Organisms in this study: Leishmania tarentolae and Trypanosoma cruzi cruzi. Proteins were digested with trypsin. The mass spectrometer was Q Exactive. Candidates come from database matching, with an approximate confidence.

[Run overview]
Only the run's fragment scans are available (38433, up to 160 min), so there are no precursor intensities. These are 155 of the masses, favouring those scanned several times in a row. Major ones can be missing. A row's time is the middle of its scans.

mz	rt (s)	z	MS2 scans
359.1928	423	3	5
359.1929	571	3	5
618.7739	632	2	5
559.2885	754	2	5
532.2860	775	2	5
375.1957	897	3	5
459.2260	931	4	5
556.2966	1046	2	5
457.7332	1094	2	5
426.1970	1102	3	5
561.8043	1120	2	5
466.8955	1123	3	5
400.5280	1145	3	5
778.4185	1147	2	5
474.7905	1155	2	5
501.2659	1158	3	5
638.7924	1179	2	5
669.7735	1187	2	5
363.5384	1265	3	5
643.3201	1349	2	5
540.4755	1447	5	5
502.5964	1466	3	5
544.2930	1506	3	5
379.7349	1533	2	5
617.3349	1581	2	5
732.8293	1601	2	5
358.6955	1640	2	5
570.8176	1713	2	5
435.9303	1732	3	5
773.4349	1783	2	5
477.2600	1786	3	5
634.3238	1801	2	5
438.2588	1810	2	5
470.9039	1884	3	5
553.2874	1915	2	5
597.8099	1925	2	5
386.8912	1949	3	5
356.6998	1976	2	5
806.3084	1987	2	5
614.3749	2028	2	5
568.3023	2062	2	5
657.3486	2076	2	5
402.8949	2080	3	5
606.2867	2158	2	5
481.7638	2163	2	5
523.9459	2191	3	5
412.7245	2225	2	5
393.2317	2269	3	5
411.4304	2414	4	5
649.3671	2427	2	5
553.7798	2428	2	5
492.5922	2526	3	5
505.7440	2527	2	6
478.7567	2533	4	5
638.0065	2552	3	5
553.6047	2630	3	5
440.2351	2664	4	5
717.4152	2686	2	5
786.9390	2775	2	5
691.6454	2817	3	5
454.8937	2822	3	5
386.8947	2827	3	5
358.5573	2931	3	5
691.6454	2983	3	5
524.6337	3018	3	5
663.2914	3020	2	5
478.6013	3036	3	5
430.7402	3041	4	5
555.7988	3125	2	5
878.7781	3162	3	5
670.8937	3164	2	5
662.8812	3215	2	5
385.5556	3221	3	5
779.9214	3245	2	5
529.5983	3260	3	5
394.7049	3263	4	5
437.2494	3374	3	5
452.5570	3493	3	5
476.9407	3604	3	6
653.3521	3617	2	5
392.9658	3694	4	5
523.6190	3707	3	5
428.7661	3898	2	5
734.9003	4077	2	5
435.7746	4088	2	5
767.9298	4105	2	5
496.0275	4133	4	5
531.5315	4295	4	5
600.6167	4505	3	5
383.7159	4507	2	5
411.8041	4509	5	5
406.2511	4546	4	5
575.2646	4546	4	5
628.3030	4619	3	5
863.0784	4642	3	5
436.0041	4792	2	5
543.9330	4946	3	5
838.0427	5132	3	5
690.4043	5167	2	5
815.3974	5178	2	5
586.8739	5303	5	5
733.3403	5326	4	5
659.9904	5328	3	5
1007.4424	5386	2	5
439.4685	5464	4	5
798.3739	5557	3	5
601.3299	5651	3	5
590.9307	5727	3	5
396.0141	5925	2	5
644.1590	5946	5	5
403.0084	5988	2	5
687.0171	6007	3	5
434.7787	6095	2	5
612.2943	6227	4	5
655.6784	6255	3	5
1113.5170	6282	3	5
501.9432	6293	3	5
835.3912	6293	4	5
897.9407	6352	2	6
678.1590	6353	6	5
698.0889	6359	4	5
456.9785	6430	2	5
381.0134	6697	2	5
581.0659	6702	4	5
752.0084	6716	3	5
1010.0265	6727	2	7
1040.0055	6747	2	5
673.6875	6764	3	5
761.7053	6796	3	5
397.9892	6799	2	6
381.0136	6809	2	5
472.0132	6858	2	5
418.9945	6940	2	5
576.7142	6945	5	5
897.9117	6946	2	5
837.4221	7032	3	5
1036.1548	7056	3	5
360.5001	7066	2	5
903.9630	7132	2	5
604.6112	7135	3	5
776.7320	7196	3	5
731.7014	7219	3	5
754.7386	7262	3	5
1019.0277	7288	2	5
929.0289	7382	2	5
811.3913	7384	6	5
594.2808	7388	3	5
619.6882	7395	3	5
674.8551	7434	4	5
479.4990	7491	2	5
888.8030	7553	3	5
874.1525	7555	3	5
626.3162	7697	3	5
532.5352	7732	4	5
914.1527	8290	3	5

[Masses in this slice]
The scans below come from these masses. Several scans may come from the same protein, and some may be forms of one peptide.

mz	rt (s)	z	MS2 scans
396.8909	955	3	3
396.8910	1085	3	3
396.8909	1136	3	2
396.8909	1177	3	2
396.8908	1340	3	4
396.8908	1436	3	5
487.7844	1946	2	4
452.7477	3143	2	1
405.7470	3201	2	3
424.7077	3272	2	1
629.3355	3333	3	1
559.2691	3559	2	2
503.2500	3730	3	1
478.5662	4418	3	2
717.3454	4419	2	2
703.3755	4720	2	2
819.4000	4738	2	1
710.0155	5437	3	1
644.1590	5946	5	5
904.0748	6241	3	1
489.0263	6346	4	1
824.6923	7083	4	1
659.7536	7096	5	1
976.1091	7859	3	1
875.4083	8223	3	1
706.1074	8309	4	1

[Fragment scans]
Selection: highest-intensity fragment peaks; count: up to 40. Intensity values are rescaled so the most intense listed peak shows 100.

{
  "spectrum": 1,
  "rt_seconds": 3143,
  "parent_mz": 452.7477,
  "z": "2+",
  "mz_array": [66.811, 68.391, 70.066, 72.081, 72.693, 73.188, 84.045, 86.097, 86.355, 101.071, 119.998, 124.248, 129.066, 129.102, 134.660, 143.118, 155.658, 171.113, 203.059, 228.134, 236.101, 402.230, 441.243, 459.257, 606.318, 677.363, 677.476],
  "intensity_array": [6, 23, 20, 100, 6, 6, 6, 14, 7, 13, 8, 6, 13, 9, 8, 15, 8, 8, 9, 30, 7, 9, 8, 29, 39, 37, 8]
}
Candidate peptides:
* GAVAFGPSAK (confidence 99%)
Protein: PROP1-like PPR domain-containing protein (C3747_366g10, A0A2V2V865, Trypanosoma cruzi)
Fragment annotation:
70.07  immonium P
72.08  immonium V
101.07  a2
129.07  b2
129.10  y1-18
143.12  internal AV-28
171.11  internal AV
228.13  b3
402.23  y4
441.24  y5-18
459.26  y5
606.32  y6
677.36  y7

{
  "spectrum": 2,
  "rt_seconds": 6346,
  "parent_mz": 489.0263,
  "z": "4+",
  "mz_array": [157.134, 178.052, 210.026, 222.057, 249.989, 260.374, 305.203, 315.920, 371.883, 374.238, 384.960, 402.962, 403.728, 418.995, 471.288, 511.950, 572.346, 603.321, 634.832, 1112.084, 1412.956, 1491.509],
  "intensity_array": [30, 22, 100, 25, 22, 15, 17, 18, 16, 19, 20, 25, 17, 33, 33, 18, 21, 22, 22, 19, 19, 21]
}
Candidate peptides: none found

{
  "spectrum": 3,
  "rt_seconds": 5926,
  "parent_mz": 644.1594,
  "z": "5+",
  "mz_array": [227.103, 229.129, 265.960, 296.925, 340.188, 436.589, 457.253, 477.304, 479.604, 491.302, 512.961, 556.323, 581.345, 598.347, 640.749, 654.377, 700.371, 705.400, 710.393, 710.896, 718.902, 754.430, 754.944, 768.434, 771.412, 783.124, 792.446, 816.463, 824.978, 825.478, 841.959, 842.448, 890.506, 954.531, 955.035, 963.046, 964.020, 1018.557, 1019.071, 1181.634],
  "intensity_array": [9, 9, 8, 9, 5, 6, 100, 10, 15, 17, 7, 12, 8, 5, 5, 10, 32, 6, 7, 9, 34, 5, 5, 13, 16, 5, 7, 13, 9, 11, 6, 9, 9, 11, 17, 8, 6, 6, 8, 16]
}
Candidate peptides:
* THVAAVFRDAVGVLVFGGVALSSRGALYVER (confidence 60%)
* something else (confidence 40%)
Protein: Dispersed gene family protein 1 (DGF-1) (ECC02_000327, A0A7J6YKP6, Trypanosoma cruzi), if the peptide is right
Fragment annotation:
340.19  y5^2
479.60  b14^3
640.75  parent-17^5
710.39  b14-17^2
710.90  y13^2
718.90  b14^2
768.43  b15^2
841.96  b16^2

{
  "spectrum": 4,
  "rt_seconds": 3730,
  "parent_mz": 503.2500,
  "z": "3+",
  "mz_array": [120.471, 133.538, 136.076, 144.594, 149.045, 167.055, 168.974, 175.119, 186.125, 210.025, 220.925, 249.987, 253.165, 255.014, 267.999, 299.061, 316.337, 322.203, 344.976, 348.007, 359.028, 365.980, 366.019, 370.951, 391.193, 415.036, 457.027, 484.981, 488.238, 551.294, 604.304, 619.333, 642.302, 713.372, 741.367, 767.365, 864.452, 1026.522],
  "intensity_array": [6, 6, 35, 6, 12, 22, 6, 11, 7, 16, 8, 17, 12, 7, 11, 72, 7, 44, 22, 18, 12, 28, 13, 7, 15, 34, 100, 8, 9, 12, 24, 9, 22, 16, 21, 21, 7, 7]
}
Candidate peptides:
* VREPC[+57.0215]VYNVSER (confidence 90%)
Protein: TRUD domain-containing protein (C4B63_120g42, A0A2V2UW64, Trypanosoma cruzi)
Fragment annotation:
136.08  immonium Y
175.12  y1
391.19  y3
604.30  y5
642.30  b5
713.37  a6
741.37  b6
767.37  y6

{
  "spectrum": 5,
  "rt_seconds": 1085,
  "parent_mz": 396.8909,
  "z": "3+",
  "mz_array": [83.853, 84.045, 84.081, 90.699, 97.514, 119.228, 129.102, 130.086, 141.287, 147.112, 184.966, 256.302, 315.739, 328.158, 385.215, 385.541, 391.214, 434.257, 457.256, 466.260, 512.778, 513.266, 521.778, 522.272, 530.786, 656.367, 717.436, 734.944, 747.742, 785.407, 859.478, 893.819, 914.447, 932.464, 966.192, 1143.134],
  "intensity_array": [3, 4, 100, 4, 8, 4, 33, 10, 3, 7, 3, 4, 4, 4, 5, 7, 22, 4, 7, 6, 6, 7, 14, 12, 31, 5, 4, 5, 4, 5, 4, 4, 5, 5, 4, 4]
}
Candidate peptides:
* KKADGTEVNVK (confidence 55%)
* something else (confidence 45%)
Protein: Trans-sialidase, putative (Tc00.1047053506187.20, Q4D1G5, Trypanosoma cruzi), if the peptide is right
Fragment annotation:
84.05  immonium E-18
84.08  immonium K-17
129.10  b2^2
130.09  y1-17
147.11  y1
391.21  parent-17^3
512.78  b10-18^2
513.27  b10-17^2
521.78  b10^2
522.27  y10-17^2
530.79  y10^2
914.45  y9-18
932.46  y9

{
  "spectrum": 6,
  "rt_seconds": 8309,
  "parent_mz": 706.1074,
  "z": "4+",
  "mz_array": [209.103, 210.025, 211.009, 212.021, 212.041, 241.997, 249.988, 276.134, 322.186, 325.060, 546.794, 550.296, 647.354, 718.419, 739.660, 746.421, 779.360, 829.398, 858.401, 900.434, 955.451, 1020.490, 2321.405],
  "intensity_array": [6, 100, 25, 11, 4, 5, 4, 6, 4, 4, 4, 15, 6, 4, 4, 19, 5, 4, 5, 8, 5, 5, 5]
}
Candidate peptides:
* HALLDPVFQAAVEEAHAWEETSIQK at M+2 (confidence 90%)
Protein: Uncharacterized protein (ECC02_006429, A0A7J6Y2Z1, Trypanosoma cruzi)
Fragment annotation:
209.10  b2
322.19  b3
546.79  b10^2
550.30  b5
647.35  b6
718.42  a7
746.42  b7
779.36  y13^2
955.45  y17-17^2
1020.49  y8

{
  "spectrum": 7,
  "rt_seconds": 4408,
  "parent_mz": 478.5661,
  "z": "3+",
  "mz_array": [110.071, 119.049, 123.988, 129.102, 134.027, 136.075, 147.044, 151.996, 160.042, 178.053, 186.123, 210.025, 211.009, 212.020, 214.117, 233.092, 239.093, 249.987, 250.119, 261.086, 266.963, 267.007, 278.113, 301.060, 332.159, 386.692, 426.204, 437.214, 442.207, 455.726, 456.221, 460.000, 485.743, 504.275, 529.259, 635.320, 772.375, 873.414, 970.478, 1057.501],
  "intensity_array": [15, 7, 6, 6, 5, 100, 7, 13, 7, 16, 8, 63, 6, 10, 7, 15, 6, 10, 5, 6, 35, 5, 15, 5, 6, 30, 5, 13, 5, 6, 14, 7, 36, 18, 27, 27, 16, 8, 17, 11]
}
Candidate peptides:
* YNVSPTHMSLRE (confidence 99%)
Protein: Uncharacterized protein (C3747_18g1345c, A0A2V2XAL5, Trypanosoma cruzi)
Fragment annotation:
110.07  immonium H
136.08  immonium Y
186.12  internal NV-28
214.12  internal NV
250.12  a2
261.09  b2-17
278.11  b2
386.69  y6^2
437.21  y7^2
485.74  y8^2
504.28  y4
529.26  y9^2
635.32  y5
772.38  y6
873.41  y7
970.48  y8
1057.50  y9

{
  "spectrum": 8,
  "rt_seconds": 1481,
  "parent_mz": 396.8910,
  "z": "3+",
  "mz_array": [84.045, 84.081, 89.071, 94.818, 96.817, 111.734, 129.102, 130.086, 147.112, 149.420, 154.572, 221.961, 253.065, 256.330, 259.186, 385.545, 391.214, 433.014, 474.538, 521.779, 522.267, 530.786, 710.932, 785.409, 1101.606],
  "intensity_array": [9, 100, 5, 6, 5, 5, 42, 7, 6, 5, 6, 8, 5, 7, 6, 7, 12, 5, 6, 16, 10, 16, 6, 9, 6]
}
Candidate peptides:
* KKADGTEVNVK (confidence 75%)
* something else (confidence 25%)
Protein: Trans-sialidase, putative (Tc00.1047053506187.20, Q4D1G5, Trypanosoma cruzi), if the peptide is right
Fragment annotation:
84.05  immonium E-18
84.08  immonium K-17
129.10  b2^2
130.09  y1-17
147.11  y1
391.21  parent-17^3
521.78  b10^2
522.27  y10-17^2
530.79  y10^2

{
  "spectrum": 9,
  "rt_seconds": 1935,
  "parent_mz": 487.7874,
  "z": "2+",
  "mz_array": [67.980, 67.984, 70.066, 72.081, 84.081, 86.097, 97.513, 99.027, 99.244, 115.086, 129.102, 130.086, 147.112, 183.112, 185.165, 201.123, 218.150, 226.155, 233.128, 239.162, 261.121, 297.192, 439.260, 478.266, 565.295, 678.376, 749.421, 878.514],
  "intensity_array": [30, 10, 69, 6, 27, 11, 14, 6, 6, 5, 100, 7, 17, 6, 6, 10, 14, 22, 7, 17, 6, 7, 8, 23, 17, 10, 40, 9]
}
Candidate peptides:
* PKALSPYAK (confidence 99%)
Protein: PROP1-like PPR domain-containing protein (C3747_366g10, A0A2V2V865, Trypanosoma cruzi)
Fragment annotation:
70.07  immonium P
84.08  immonium K-17
86.10  immonium L/I
129.10  y1-18
130.09  y1-17
147.11  y1
201.12  y2-17
218.15  y2
226.16  b2
233.13  internal PY-28
261.12  internal PY
297.19  b3
439.26  y8^2
478.27  y4
565.30  y5
678.38  y6
749.42  y7

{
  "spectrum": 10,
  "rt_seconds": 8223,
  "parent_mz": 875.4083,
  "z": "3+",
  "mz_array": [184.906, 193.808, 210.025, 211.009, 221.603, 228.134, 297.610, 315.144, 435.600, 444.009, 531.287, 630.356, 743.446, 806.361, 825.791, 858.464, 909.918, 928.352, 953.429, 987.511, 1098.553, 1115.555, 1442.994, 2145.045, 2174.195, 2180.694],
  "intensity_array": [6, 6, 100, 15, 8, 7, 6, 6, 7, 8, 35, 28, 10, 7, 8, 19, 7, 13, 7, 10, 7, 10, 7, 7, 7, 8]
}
Candidate peptides:
* WAYAWQFPAEEEQEDIVGAVER at M+1 (confidence 90%)
Protein: PROP1-like PPR domain-containing protein (C3747_366g10, A0A2V2V865, Trypanosoma cruzi)
Fragment annotation:
228.13  internal VGA
531.29  y5
630.36  y6
743.45  y7
806.36  b6
858.46  y8
953.43  b7
987.51  y9
1098.55  y10-17
1115.56  y10

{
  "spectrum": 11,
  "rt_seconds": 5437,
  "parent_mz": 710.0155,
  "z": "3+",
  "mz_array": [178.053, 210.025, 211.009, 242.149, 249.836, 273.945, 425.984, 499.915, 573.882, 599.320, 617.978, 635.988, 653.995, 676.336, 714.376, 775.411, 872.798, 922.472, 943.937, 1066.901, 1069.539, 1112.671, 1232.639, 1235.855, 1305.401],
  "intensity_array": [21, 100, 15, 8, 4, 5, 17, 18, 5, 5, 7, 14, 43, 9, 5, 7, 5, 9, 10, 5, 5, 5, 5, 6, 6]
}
Candidate peptides:
* LQENSETEKFFVNTTGQR (confidence 90%)
Protein: Uncharacterized protein (ECC02_006429, A0A7J6Y2Z1, Trypanosoma cruzi)
Fragment annotation:
242.15  b2
599.32  y10^2
676.34  y6
775.41  y7
922.47  y8
943.94  y16^2
1069.54  y9

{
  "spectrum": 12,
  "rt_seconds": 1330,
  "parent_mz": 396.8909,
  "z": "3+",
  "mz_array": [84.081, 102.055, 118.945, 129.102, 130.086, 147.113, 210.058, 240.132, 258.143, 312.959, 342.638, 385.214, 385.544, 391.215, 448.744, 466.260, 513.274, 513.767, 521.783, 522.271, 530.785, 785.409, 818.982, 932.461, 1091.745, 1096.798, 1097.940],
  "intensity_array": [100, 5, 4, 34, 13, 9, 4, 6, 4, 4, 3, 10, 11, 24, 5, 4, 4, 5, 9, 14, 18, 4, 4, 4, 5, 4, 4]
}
Candidate peptides:
* KKADGTEVNVK (confidence 60%)
* something else (confidence 40%)
Protein: Trans-sialidase, putative (Tc00.1047053506187.20, Q4D1G5, Trypanosoma cruzi), if the peptide is right
Fragment annotation:
84.08  immonium K-17
102.06  immonium E
129.10  b2^2
130.09  y1-17
147.11  y1
391.22  parent-17^3
521.78  b10^2
522.27  y10-17^2
530.79  y10^2
932.46  y9

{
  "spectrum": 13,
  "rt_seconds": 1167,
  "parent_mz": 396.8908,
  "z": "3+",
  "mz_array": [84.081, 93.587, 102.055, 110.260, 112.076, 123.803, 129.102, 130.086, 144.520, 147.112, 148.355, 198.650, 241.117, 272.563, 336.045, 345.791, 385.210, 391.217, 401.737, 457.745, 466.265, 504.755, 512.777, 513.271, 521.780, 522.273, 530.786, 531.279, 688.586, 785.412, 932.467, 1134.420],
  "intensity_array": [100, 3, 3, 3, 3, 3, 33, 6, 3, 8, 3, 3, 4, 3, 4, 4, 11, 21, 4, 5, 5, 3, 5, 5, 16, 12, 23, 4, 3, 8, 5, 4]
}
Candidate peptides:
* KKADGTEVNVK (confidence 65%)
* something else (confidence 35%)
Protein: Trans-sialidase, putative (Tc00.1047053506187.20, Q4D1G5, Trypanosoma cruzi), if the peptide is right
Fragment annotation:
84.08  immonium K-17
102.06  immonium E
129.10  b2^2
130.09  y1-17
147.11  y1
391.22  parent-17^3
512.78  b10-18^2
513.27  b10-17^2
521.78  b10^2
522.27  y10-17^2
530.79  y10^2
932.47  y9

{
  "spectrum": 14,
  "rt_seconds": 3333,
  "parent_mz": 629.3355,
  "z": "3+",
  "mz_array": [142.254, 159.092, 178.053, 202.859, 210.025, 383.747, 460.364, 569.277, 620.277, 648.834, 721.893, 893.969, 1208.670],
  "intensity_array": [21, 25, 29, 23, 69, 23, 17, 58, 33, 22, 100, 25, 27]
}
Candidate peptides:
* VSWAPHTTEKKQGAFAK (confidence 60%)
* something else (confidence 40%)
Protein: Uncharacterized protein (C3747_18g1345c, A0A2V2XAL5, Trypanosoma cruzi), if the peptide is right
Fragment annotation:
159.09  immonium W
721.89  y13^2
893.97  y16^2
1208.67  y11

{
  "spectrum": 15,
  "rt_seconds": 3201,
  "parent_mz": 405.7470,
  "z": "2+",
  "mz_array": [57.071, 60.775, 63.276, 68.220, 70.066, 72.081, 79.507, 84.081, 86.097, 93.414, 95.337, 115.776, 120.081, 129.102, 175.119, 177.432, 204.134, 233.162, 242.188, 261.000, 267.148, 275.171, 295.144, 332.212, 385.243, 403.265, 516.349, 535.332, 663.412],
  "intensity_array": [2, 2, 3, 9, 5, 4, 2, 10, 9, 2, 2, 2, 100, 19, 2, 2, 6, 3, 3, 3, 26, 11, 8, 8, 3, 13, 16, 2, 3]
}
Candidate peptides:
* FFIKAGK (confidence 99%)
Protein: Ribosomal protein L11, putative (LtaPh_2722900, A0A640KJI4, Leishmania tarentolae)
Fragment annotation:
84.08  immonium K-17
86.10  immonium L/I
120.08  immonium F
129.10  y1-18
204.13  y2
242.19  internal IK
267.15  a2
275.17  y3
295.14  b2
332.21  y6^2
403.27  y4
516.35  y5
663.41  y6

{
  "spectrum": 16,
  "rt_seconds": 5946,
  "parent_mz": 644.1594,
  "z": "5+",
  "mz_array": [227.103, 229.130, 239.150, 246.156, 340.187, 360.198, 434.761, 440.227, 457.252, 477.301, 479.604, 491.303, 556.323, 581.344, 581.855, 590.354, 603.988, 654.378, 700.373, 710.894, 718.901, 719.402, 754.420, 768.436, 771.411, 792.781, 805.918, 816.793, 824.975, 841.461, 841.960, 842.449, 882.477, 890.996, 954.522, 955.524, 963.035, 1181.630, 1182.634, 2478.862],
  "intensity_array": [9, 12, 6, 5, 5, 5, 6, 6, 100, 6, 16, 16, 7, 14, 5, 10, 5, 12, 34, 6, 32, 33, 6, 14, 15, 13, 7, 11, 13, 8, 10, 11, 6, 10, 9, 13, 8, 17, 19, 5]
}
Candidate peptides:
* THVAAVFRDAVGVLVFGGVALSSRGALYVER (confidence 60%)
* something else (confidence 40%)
Protein: Dispersed gene family protein 1 (DGF-1) (ECC02_000327, A0A7J6YKP6, Trypanosoma cruzi), if the peptide is right
Fragment annotation:
340.19  y5^2
479.60  b14^3
710.89  y13^2
718.90  b14^2
719.40  b14^2 M+1
768.44  b15^2
841.46  y16^2
841.96  b16^2
882.48  b8
891.00  y17^2

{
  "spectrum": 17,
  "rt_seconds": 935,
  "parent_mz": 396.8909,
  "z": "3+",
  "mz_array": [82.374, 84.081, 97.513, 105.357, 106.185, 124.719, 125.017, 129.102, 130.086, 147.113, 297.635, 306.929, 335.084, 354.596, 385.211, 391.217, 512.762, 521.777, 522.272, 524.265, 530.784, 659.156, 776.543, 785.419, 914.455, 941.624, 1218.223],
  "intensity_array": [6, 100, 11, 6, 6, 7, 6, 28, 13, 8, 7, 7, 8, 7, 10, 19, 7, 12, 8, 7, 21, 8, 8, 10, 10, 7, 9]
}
Candidate peptides:
* KKADGTEVNVK (confidence 70%)
* something else (confidence 30%)
Protein: Trans-sialidase, putative (Tc00.1047053506187.20, Q4D1G5, Trypanosoma cruzi), if the peptide is right
Fragment annotation:
84.08  immonium K-17
129.10  b2^2
130.09  y1-17
147.11  y1
391.22  parent-17^3
521.78  b10^2
522.27  y10-17^2
530.78  y10^2
914.46  y9-18

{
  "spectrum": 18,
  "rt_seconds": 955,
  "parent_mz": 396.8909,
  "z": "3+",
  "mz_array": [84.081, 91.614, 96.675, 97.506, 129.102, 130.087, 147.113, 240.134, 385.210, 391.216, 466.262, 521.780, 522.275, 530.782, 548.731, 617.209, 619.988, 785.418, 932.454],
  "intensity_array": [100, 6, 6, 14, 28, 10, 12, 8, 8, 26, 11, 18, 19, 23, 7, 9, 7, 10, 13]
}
Candidate peptides:
* KKADGTEVNVK (confidence 75%)
* something else (confidence 25%)
Protein: Trans-sialidase, putative (Tc00.1047053506187.20, Q4D1G5, Trypanosoma cruzi), if the peptide is right
Fragment annotation:
84.08  immonium K-17
129.10  b2^2
130.09  y1-17
147.11  y1
391.22  parent-17^3
521.78  b10^2
522.28  y10-17^2
530.78  y10^2
932.45  y9

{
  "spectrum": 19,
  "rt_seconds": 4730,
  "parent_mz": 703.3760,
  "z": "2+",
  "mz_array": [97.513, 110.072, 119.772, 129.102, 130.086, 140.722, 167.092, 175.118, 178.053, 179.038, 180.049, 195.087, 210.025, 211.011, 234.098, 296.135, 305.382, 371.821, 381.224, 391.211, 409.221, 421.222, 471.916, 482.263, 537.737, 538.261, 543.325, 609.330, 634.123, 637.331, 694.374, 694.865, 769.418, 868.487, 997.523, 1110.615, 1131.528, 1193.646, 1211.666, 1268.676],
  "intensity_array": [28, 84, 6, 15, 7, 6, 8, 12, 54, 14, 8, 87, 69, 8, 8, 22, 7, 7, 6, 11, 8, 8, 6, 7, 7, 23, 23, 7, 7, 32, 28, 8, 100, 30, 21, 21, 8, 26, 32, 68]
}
Candidate peptides:
* HGTLEVPEGPTLR (confidence 99%)
Protein: PROP1-like PPR domain-containing protein (C3747_366g10, A0A2V2V865, Trypanosoma cruzi)
Fragment annotation:
110.07  immonium H
167.09  a2
175.12  y1
195.09  b2
296.14  b3
381.22  a4
391.21  b4-18
409.22  b4
538.26  b5
543.33  y5
637.33  b6
694.37  parent-18^2
694.87  parent-17^2
769.42  y7
868.49  y8
997.52  y9
1110.62  y10
1193.65  y11-18
1211.67  y11
1268.68  y12

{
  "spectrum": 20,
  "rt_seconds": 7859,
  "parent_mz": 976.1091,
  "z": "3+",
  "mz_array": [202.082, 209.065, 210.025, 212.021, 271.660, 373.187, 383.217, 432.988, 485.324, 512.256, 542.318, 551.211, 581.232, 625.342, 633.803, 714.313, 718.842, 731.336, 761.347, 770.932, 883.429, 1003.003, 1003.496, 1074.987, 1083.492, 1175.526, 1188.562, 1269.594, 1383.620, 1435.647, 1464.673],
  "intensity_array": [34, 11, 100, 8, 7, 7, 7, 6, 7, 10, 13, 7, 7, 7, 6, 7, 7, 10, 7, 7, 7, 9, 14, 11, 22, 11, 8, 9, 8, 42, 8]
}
Candidate peptides:
* SNFSDPLPAGFTQEPYYEEEIEAHR (confidence 90%)
Protein: Uncharacterized protein (C3747_18g1345c, A0A2V2XAL5, Trypanosoma cruzi)
Fragment annotation:
202.08  b2
373.19  internal PAGF
383.22  y3
512.26  y4
551.21  b5
625.34  y5
761.35  b7
883.43  y7
1074.99  y18-17^2
1083.49  y18^2
1175.53  y9
1188.56  y20^2
1435.65  y11

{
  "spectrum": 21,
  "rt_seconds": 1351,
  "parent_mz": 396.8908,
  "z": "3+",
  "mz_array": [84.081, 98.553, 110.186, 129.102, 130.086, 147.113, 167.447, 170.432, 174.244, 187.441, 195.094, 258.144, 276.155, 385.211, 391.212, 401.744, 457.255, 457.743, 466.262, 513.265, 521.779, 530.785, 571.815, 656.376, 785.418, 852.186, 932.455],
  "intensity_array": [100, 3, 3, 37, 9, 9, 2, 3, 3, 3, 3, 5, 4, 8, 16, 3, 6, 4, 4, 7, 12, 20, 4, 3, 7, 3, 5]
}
Candidate peptides:
* KKADGTEVNVK (confidence 65%)
* SLQQKAEKEK (confidence 5%)
* something else (confidence 30%)
Protein: Trans-sialidase, putative (Tc00.1047053506187.20, Q4D1G5, Trypanosoma cruzi), if the peptide is right
Fragment annotation (top candidate):
84.08  immonium K-17
129.10  b2^2
130.09  y1-17
147.11  y1
391.21  parent-17^3
513.27  b10-17^2
521.78  b10^2
530.79  y10^2

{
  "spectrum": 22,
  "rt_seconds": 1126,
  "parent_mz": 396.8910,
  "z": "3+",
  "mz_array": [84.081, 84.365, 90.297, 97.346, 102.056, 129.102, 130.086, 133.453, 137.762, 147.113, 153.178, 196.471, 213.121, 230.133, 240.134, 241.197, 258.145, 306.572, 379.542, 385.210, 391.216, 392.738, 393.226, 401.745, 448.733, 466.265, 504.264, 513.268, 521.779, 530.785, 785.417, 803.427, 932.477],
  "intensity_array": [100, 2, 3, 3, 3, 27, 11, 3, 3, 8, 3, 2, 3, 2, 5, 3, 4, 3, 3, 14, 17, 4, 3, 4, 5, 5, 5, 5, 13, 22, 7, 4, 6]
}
Candidate peptides:
* KKADGTEVNVK (confidence 50%)
* something else (confidence 50%)
Protein: Trans-sialidase, putative (Tc00.1047053506187.20, Q4D1G5, Trypanosoma cruzi), if the peptide is right
Fragment annotation:
84.08  immonium K-17
102.06  immonium E
129.10  b2^2
130.09  y1-17
147.11  y1
391.22  parent-17^3
513.27  b10-17^2
521.78  b10^2
530.79  y10^2
932.48  y9

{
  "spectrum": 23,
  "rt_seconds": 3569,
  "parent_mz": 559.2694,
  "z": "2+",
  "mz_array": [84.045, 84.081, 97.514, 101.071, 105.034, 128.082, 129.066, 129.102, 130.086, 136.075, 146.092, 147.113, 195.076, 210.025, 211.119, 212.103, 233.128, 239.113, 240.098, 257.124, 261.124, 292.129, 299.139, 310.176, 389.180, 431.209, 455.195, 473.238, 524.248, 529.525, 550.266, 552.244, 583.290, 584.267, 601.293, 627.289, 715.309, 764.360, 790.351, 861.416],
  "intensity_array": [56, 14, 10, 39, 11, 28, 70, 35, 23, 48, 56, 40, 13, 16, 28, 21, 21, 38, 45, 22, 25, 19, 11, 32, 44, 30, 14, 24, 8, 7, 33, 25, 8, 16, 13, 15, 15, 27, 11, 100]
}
Candidate peptides:
* QQPYQYYK (confidence 99%)
Protein: Uncharacterized protein (LtaPh_3120600, A0A640KP81, Leishmania tarentolae)
Fragment annotation:
84.05  immonium Q-17
84.08  immonium K-17
101.07  a1
129.10  y1-18
130.09  y1-17
136.08  immonium Y
147.11  y1
233.13  internal PY-28
239.11  b2-18
240.10  b2-17
257.12  b2
261.12  internal PY
292.13  internal YQ
310.18  y2
389.18  internal QPY
431.21  y6^2
455.20  internal YQY
473.24  y3
550.27  parent-18^2
552.24  internal PYQY
583.29  y4-18
584.27  y4-17
601.29  y4
627.29  b5-18
715.31  internal PYQYY
764.36  y5
790.35  b6-18
861.42  y6

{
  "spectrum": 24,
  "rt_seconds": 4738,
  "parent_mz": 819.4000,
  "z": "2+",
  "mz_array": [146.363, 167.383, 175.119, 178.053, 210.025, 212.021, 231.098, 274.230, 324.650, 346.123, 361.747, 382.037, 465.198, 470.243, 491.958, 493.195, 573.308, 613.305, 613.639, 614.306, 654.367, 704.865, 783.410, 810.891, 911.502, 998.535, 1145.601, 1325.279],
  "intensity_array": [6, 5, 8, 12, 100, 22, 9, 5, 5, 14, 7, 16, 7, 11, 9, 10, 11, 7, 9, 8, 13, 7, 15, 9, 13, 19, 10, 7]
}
Candidate peptides:
* TEDFFSKEAISHAR (confidence 99%)
Protein: Uncharacterized protein (C3747_18g1345c, A0A2V2XAL5, Trypanosoma cruzi)
Fragment annotation:
175.12  y1
231.10  b2
346.12  b3
465.20  a4
470.24  y4
493.20  b4
573.31  y10^2
654.37  y6
783.41  y7
810.89  parent-17^2
911.50  y8
998.54  y9
1145.60  y10

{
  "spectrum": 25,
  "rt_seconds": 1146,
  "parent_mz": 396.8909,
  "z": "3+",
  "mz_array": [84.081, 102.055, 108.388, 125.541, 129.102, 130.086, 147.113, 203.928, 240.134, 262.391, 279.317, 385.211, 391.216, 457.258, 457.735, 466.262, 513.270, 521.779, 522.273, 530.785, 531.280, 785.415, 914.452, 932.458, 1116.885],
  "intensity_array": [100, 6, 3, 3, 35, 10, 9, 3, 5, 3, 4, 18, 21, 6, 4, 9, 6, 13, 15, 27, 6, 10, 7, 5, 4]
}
Candidate peptides:
* KKADGTEVNVK (confidence 65%)
* something else (confidence 35%)
Protein: Trans-sialidase, putative (Tc00.1047053506187.20, Q4D1G5, Trypanosoma cruzi), if the peptide is right
Fragment annotation:
84.08  immonium K-17
102.06  immonium E
129.10  b2^2
130.09  y1-17
147.11  y1
391.22  parent-17^3
457.74  y9-18^2
513.27  b10-17^2
521.78  b10^2
522.27  y10-17^2
530.79  y10^2
914.45  y9-18
932.46  y9

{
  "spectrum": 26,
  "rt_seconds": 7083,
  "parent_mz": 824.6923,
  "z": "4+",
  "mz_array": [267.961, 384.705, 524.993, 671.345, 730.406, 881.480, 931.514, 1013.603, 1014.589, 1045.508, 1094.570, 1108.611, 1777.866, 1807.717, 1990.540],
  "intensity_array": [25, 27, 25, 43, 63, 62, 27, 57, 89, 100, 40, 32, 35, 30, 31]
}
Candidate peptides:
* RAEGGVTPILGGPLAKPQHAADIPYYYGNIR at M+1 (confidence 60%)
* something else (confidence 40%)
Protein: Uncharacterized protein (ECC02_006429, A0A7J6Y2Z1, Trypanosoma cruzi), if the peptide is right
Fragment annotation:
384.71  b8^2
671.35  b7
881.48  b9
931.51  b19-18^2
1045.51  y8
1108.61  b12
1777.87  y15

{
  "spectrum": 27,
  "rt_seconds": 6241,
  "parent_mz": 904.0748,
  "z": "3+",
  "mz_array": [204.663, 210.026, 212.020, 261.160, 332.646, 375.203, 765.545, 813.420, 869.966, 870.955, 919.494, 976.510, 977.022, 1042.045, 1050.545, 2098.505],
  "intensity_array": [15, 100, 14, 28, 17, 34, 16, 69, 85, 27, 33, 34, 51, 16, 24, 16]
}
Candidate peptides: not identified

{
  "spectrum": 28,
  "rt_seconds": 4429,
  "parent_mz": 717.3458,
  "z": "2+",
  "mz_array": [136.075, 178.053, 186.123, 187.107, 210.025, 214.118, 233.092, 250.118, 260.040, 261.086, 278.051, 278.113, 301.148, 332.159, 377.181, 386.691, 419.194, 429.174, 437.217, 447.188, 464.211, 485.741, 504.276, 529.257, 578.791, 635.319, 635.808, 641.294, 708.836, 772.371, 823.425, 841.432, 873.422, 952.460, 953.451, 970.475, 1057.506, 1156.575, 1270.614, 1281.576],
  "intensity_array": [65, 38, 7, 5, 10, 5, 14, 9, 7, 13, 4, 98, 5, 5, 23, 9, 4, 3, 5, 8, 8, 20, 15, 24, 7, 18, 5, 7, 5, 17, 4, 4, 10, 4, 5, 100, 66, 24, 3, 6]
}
The same neutral mass as scan 7, at another charge and at about the same time. Recurring here: scan 7's y6, y6^2, y7, y7^2, y8, y8^2, y9 and y9^2.
Candidate peptides:
* YNVSPTHMSLRE (confidence 99%)
Protein: Uncharacterized protein (C3747_18g1345c, A0A2V2XAL5, Trypanosoma cruzi)
Fragment annotation:
136.08  immonium Y
186.12  internal NV-28
187.11  internal VS
214.12  internal NV
250.12  a2
261.09  b2-17
278.11  b2
301.15  internal NVS
377.18  b3
386.69  y6^2
437.22  y7^2
447.19  b4-17
464.21  b4
485.74  y8^2
504.28  y4
529.26  y9^2
578.79  y10^2
635.32  y5
635.81  y11^2
708.84  parent-17^2
772.37  y6
873.42  y7
952.46  y8-18
953.45  y8-17
970.48  y8
1057.51  y9
1156.58  y10
1270.61  y11

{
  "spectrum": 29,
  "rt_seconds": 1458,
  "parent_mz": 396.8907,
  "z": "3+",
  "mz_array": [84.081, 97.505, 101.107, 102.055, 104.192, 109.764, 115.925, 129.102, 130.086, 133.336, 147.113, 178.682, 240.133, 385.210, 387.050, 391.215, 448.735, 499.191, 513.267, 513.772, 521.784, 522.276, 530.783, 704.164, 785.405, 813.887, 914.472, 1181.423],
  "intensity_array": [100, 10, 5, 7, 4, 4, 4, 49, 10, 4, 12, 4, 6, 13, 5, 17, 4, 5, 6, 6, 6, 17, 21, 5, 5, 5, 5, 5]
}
Candidate peptides:
* KKADGTEVNVK (confidence 65%)
* something else (confidence 35%)
Protein: Trans-sialidase, putative (Tc00.1047053506187.20, Q4D1G5, Trypanosoma cruzi), if the peptide is right
Fragment annotation:
84.08  immonium K-17
101.11  a1
102.06  immonium E
129.10  b2^2
130.09  y1-17
147.11  y1
391.22  parent-17^3
513.27  b10-17^2
513.77  b10-17^2 M+1
521.78  b10^2
522.28  y10-17^2
530.78  y10^2
914.47  y9-18

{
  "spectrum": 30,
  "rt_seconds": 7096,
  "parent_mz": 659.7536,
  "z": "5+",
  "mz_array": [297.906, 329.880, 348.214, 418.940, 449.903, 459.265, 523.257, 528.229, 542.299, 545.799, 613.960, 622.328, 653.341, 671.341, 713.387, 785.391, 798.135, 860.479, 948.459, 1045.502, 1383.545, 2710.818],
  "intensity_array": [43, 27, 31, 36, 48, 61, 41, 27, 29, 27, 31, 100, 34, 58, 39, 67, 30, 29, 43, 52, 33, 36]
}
Candidate peptides:
* RAEGGVTPILGGPLAKPQHAADIPYYYGNIR (confidence 60%)
* something else (confidence 40%)
Protein: Uncharacterized protein (ECC02_006429, A0A7J6Y2Z1, Trypanosoma cruzi), if the peptide is right
Fragment annotation:
459.27  y4
523.26  y8^2
545.80  b12-18^2
622.33  y5
671.34  b7
785.39  y6
948.46  y7
1045.50  y8

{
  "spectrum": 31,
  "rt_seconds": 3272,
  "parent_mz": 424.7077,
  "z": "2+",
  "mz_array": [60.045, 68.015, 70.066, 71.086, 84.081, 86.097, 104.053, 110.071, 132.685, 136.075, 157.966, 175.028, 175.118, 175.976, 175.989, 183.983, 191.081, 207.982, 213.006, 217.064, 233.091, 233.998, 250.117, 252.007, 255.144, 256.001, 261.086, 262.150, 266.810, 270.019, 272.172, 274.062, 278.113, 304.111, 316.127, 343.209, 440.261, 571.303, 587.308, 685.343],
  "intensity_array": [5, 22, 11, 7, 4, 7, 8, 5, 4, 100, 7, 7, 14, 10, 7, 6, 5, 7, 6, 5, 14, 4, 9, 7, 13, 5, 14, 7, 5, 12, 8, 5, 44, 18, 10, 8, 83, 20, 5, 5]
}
Candidate peptides:
* YNMPAPR (confidence 99%)
Protein: Uncharacterized protein (ECC02_006429, A0A7J6Y2Z1, Trypanosoma cruzi)
Fragment annotation:
70.07  immonium P
104.05  immonium M
136.08  immonium Y
175.12  y1
250.12  a2
255.14  y2-17
261.09  b2-17
272.17  y2
278.11  b2
343.21  y3
440.26  y4
571.30  y5
685.34  y6

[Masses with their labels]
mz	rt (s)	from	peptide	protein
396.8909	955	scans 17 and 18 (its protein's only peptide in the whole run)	KKADGTEVNVK (uncertain)	Trans-sialidase, putative (Q4D1G5), if the peptide is right (rests on one peptide)
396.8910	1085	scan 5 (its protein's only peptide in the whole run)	KKADGTEVNVK (uncertain)	Trans-sialidase, putative (Q4D1G5), if the peptide is right (rests on one peptide)
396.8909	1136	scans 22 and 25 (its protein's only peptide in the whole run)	KKADGTEVNVK (uncertain)	Trans-sialidase, putative (Q4D1G5), if the peptide is right (rests on one peptide)
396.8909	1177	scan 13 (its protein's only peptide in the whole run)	KKADGTEVNVK (uncertain)	Trans-sialidase, putative (Q4D1G5), if the peptide is right (rests on one peptide)
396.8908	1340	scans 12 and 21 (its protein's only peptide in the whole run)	KKADGTEVNVK (uncertain)	Trans-sialidase, putative (Q4D1G5), if the peptide is right (rests on one peptide)
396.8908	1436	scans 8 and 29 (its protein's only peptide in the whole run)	KKADGTEVNVK (uncertain)	Trans-sialidase, putative (Q4D1G5), if the peptide is right (rests on one peptide)
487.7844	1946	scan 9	PKALSPYAK	PROP1-like PPR domain-containing protein (A0A2V2V865)
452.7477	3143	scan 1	GAVAFGPSAK	PROP1-like PPR domain-containing protein (A0A2V2V865)
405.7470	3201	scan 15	FFIKAGK	Ribosomal protein L11, putative (A0A640KJI4)
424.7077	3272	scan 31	YNMPAPR	Uncharacterized protein (A0A7J6Y2Z1)
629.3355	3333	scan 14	VSWAPHTTEKKQGAFAK (uncertain)	Uncharacterized protein (A0A2V2XAL5), if the peptide is right
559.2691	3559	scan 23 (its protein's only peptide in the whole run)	QQPYQYYK	Uncharacterized protein (A0A640KP81) (rests on one peptide)
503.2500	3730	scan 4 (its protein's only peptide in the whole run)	VREPC[+57.0215]VYNVSER	TRUD domain-containing protein (A0A2V2UW64) (rests on one peptide)
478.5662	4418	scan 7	YNVSPTHMSLRE	Uncharacterized protein (A0A2V2XAL5)
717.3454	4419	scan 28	YNVSPTHMSLRE	Uncharacterized protein (A0A2V2XAL5)
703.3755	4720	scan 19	HGTLEVPEGPTLR	PROP1-like PPR domain-containing protein (A0A2V2V865)
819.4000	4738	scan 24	TEDFFSKEAISHAR	Uncharacterized protein (A0A2V2XAL5)
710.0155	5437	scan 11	LQENSETEKFFVNTTGQR	Uncharacterized protein (A0A7J6Y2Z1)
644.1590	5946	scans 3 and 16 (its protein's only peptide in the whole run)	THVAAVFRDAVGVLVFGGVALSSRGALYVER (uncertain)	Dispersed gene family protein 1 (DGF-1) (A0A7J6YKP6), if the peptide is right (rests on one peptide)
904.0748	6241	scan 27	no label	-
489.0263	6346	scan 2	no label	-
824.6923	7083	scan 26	RAEGGVTPILGGPLAKPQHAADIPYYYGNIR at M+1 (uncertain)	Uncharacterized protein (A0A7J6Y2Z1), if the peptide is right
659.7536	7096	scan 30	RAEGGVTPILGGPLAKPQHAADIPYYYGNIR (uncertain)	Uncharacterized protein (A0A7J6Y2Z1), if the peptide is right
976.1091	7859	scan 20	SNFSDPLPAGFTQEPYYEEEIEAHR	Uncharacterized protein (A0A2V2XAL5)
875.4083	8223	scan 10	WAYAWQFPAEEEQEDIVGAVER at M+1	PROP1-like PPR domain-containing protein (A0A2V2V865)
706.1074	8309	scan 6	HALLDPVFQAAVEEAHAWEETSIQK at M+2	Uncharacterized protein (A0A7J6Y2Z1)

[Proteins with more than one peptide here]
- Scans 1, 9, 10 and 19: 4 peptides of PROP1-like PPR domain-containing protein (C3747_366g10, A0A2V2V865, Trypanosoma cruzi). These scans cover residues 10-18, 27-36, 67-88 and 948-960 of its 1026 residues.
- Scans 6, 11 and 31: 3 peptides of Uncharacterized protein (ECC02_006429, A0A7J6Y2Z1, Trypanosoma cruzi). These scans cover residues 299-316, 491-515 and 575-581 of its 606 residues. Scans 26 and 30 may belong here too.
- Scans 7, 20, 24 and 28: 3 peptides of Uncharacterized protein (C3747_18g1345c, A0A2V2XAL5, Trypanosoma cruzi). These scans cover residues 28-41, 63-87 and 99-110 of its 110 residues. Scan 14 may belong here too.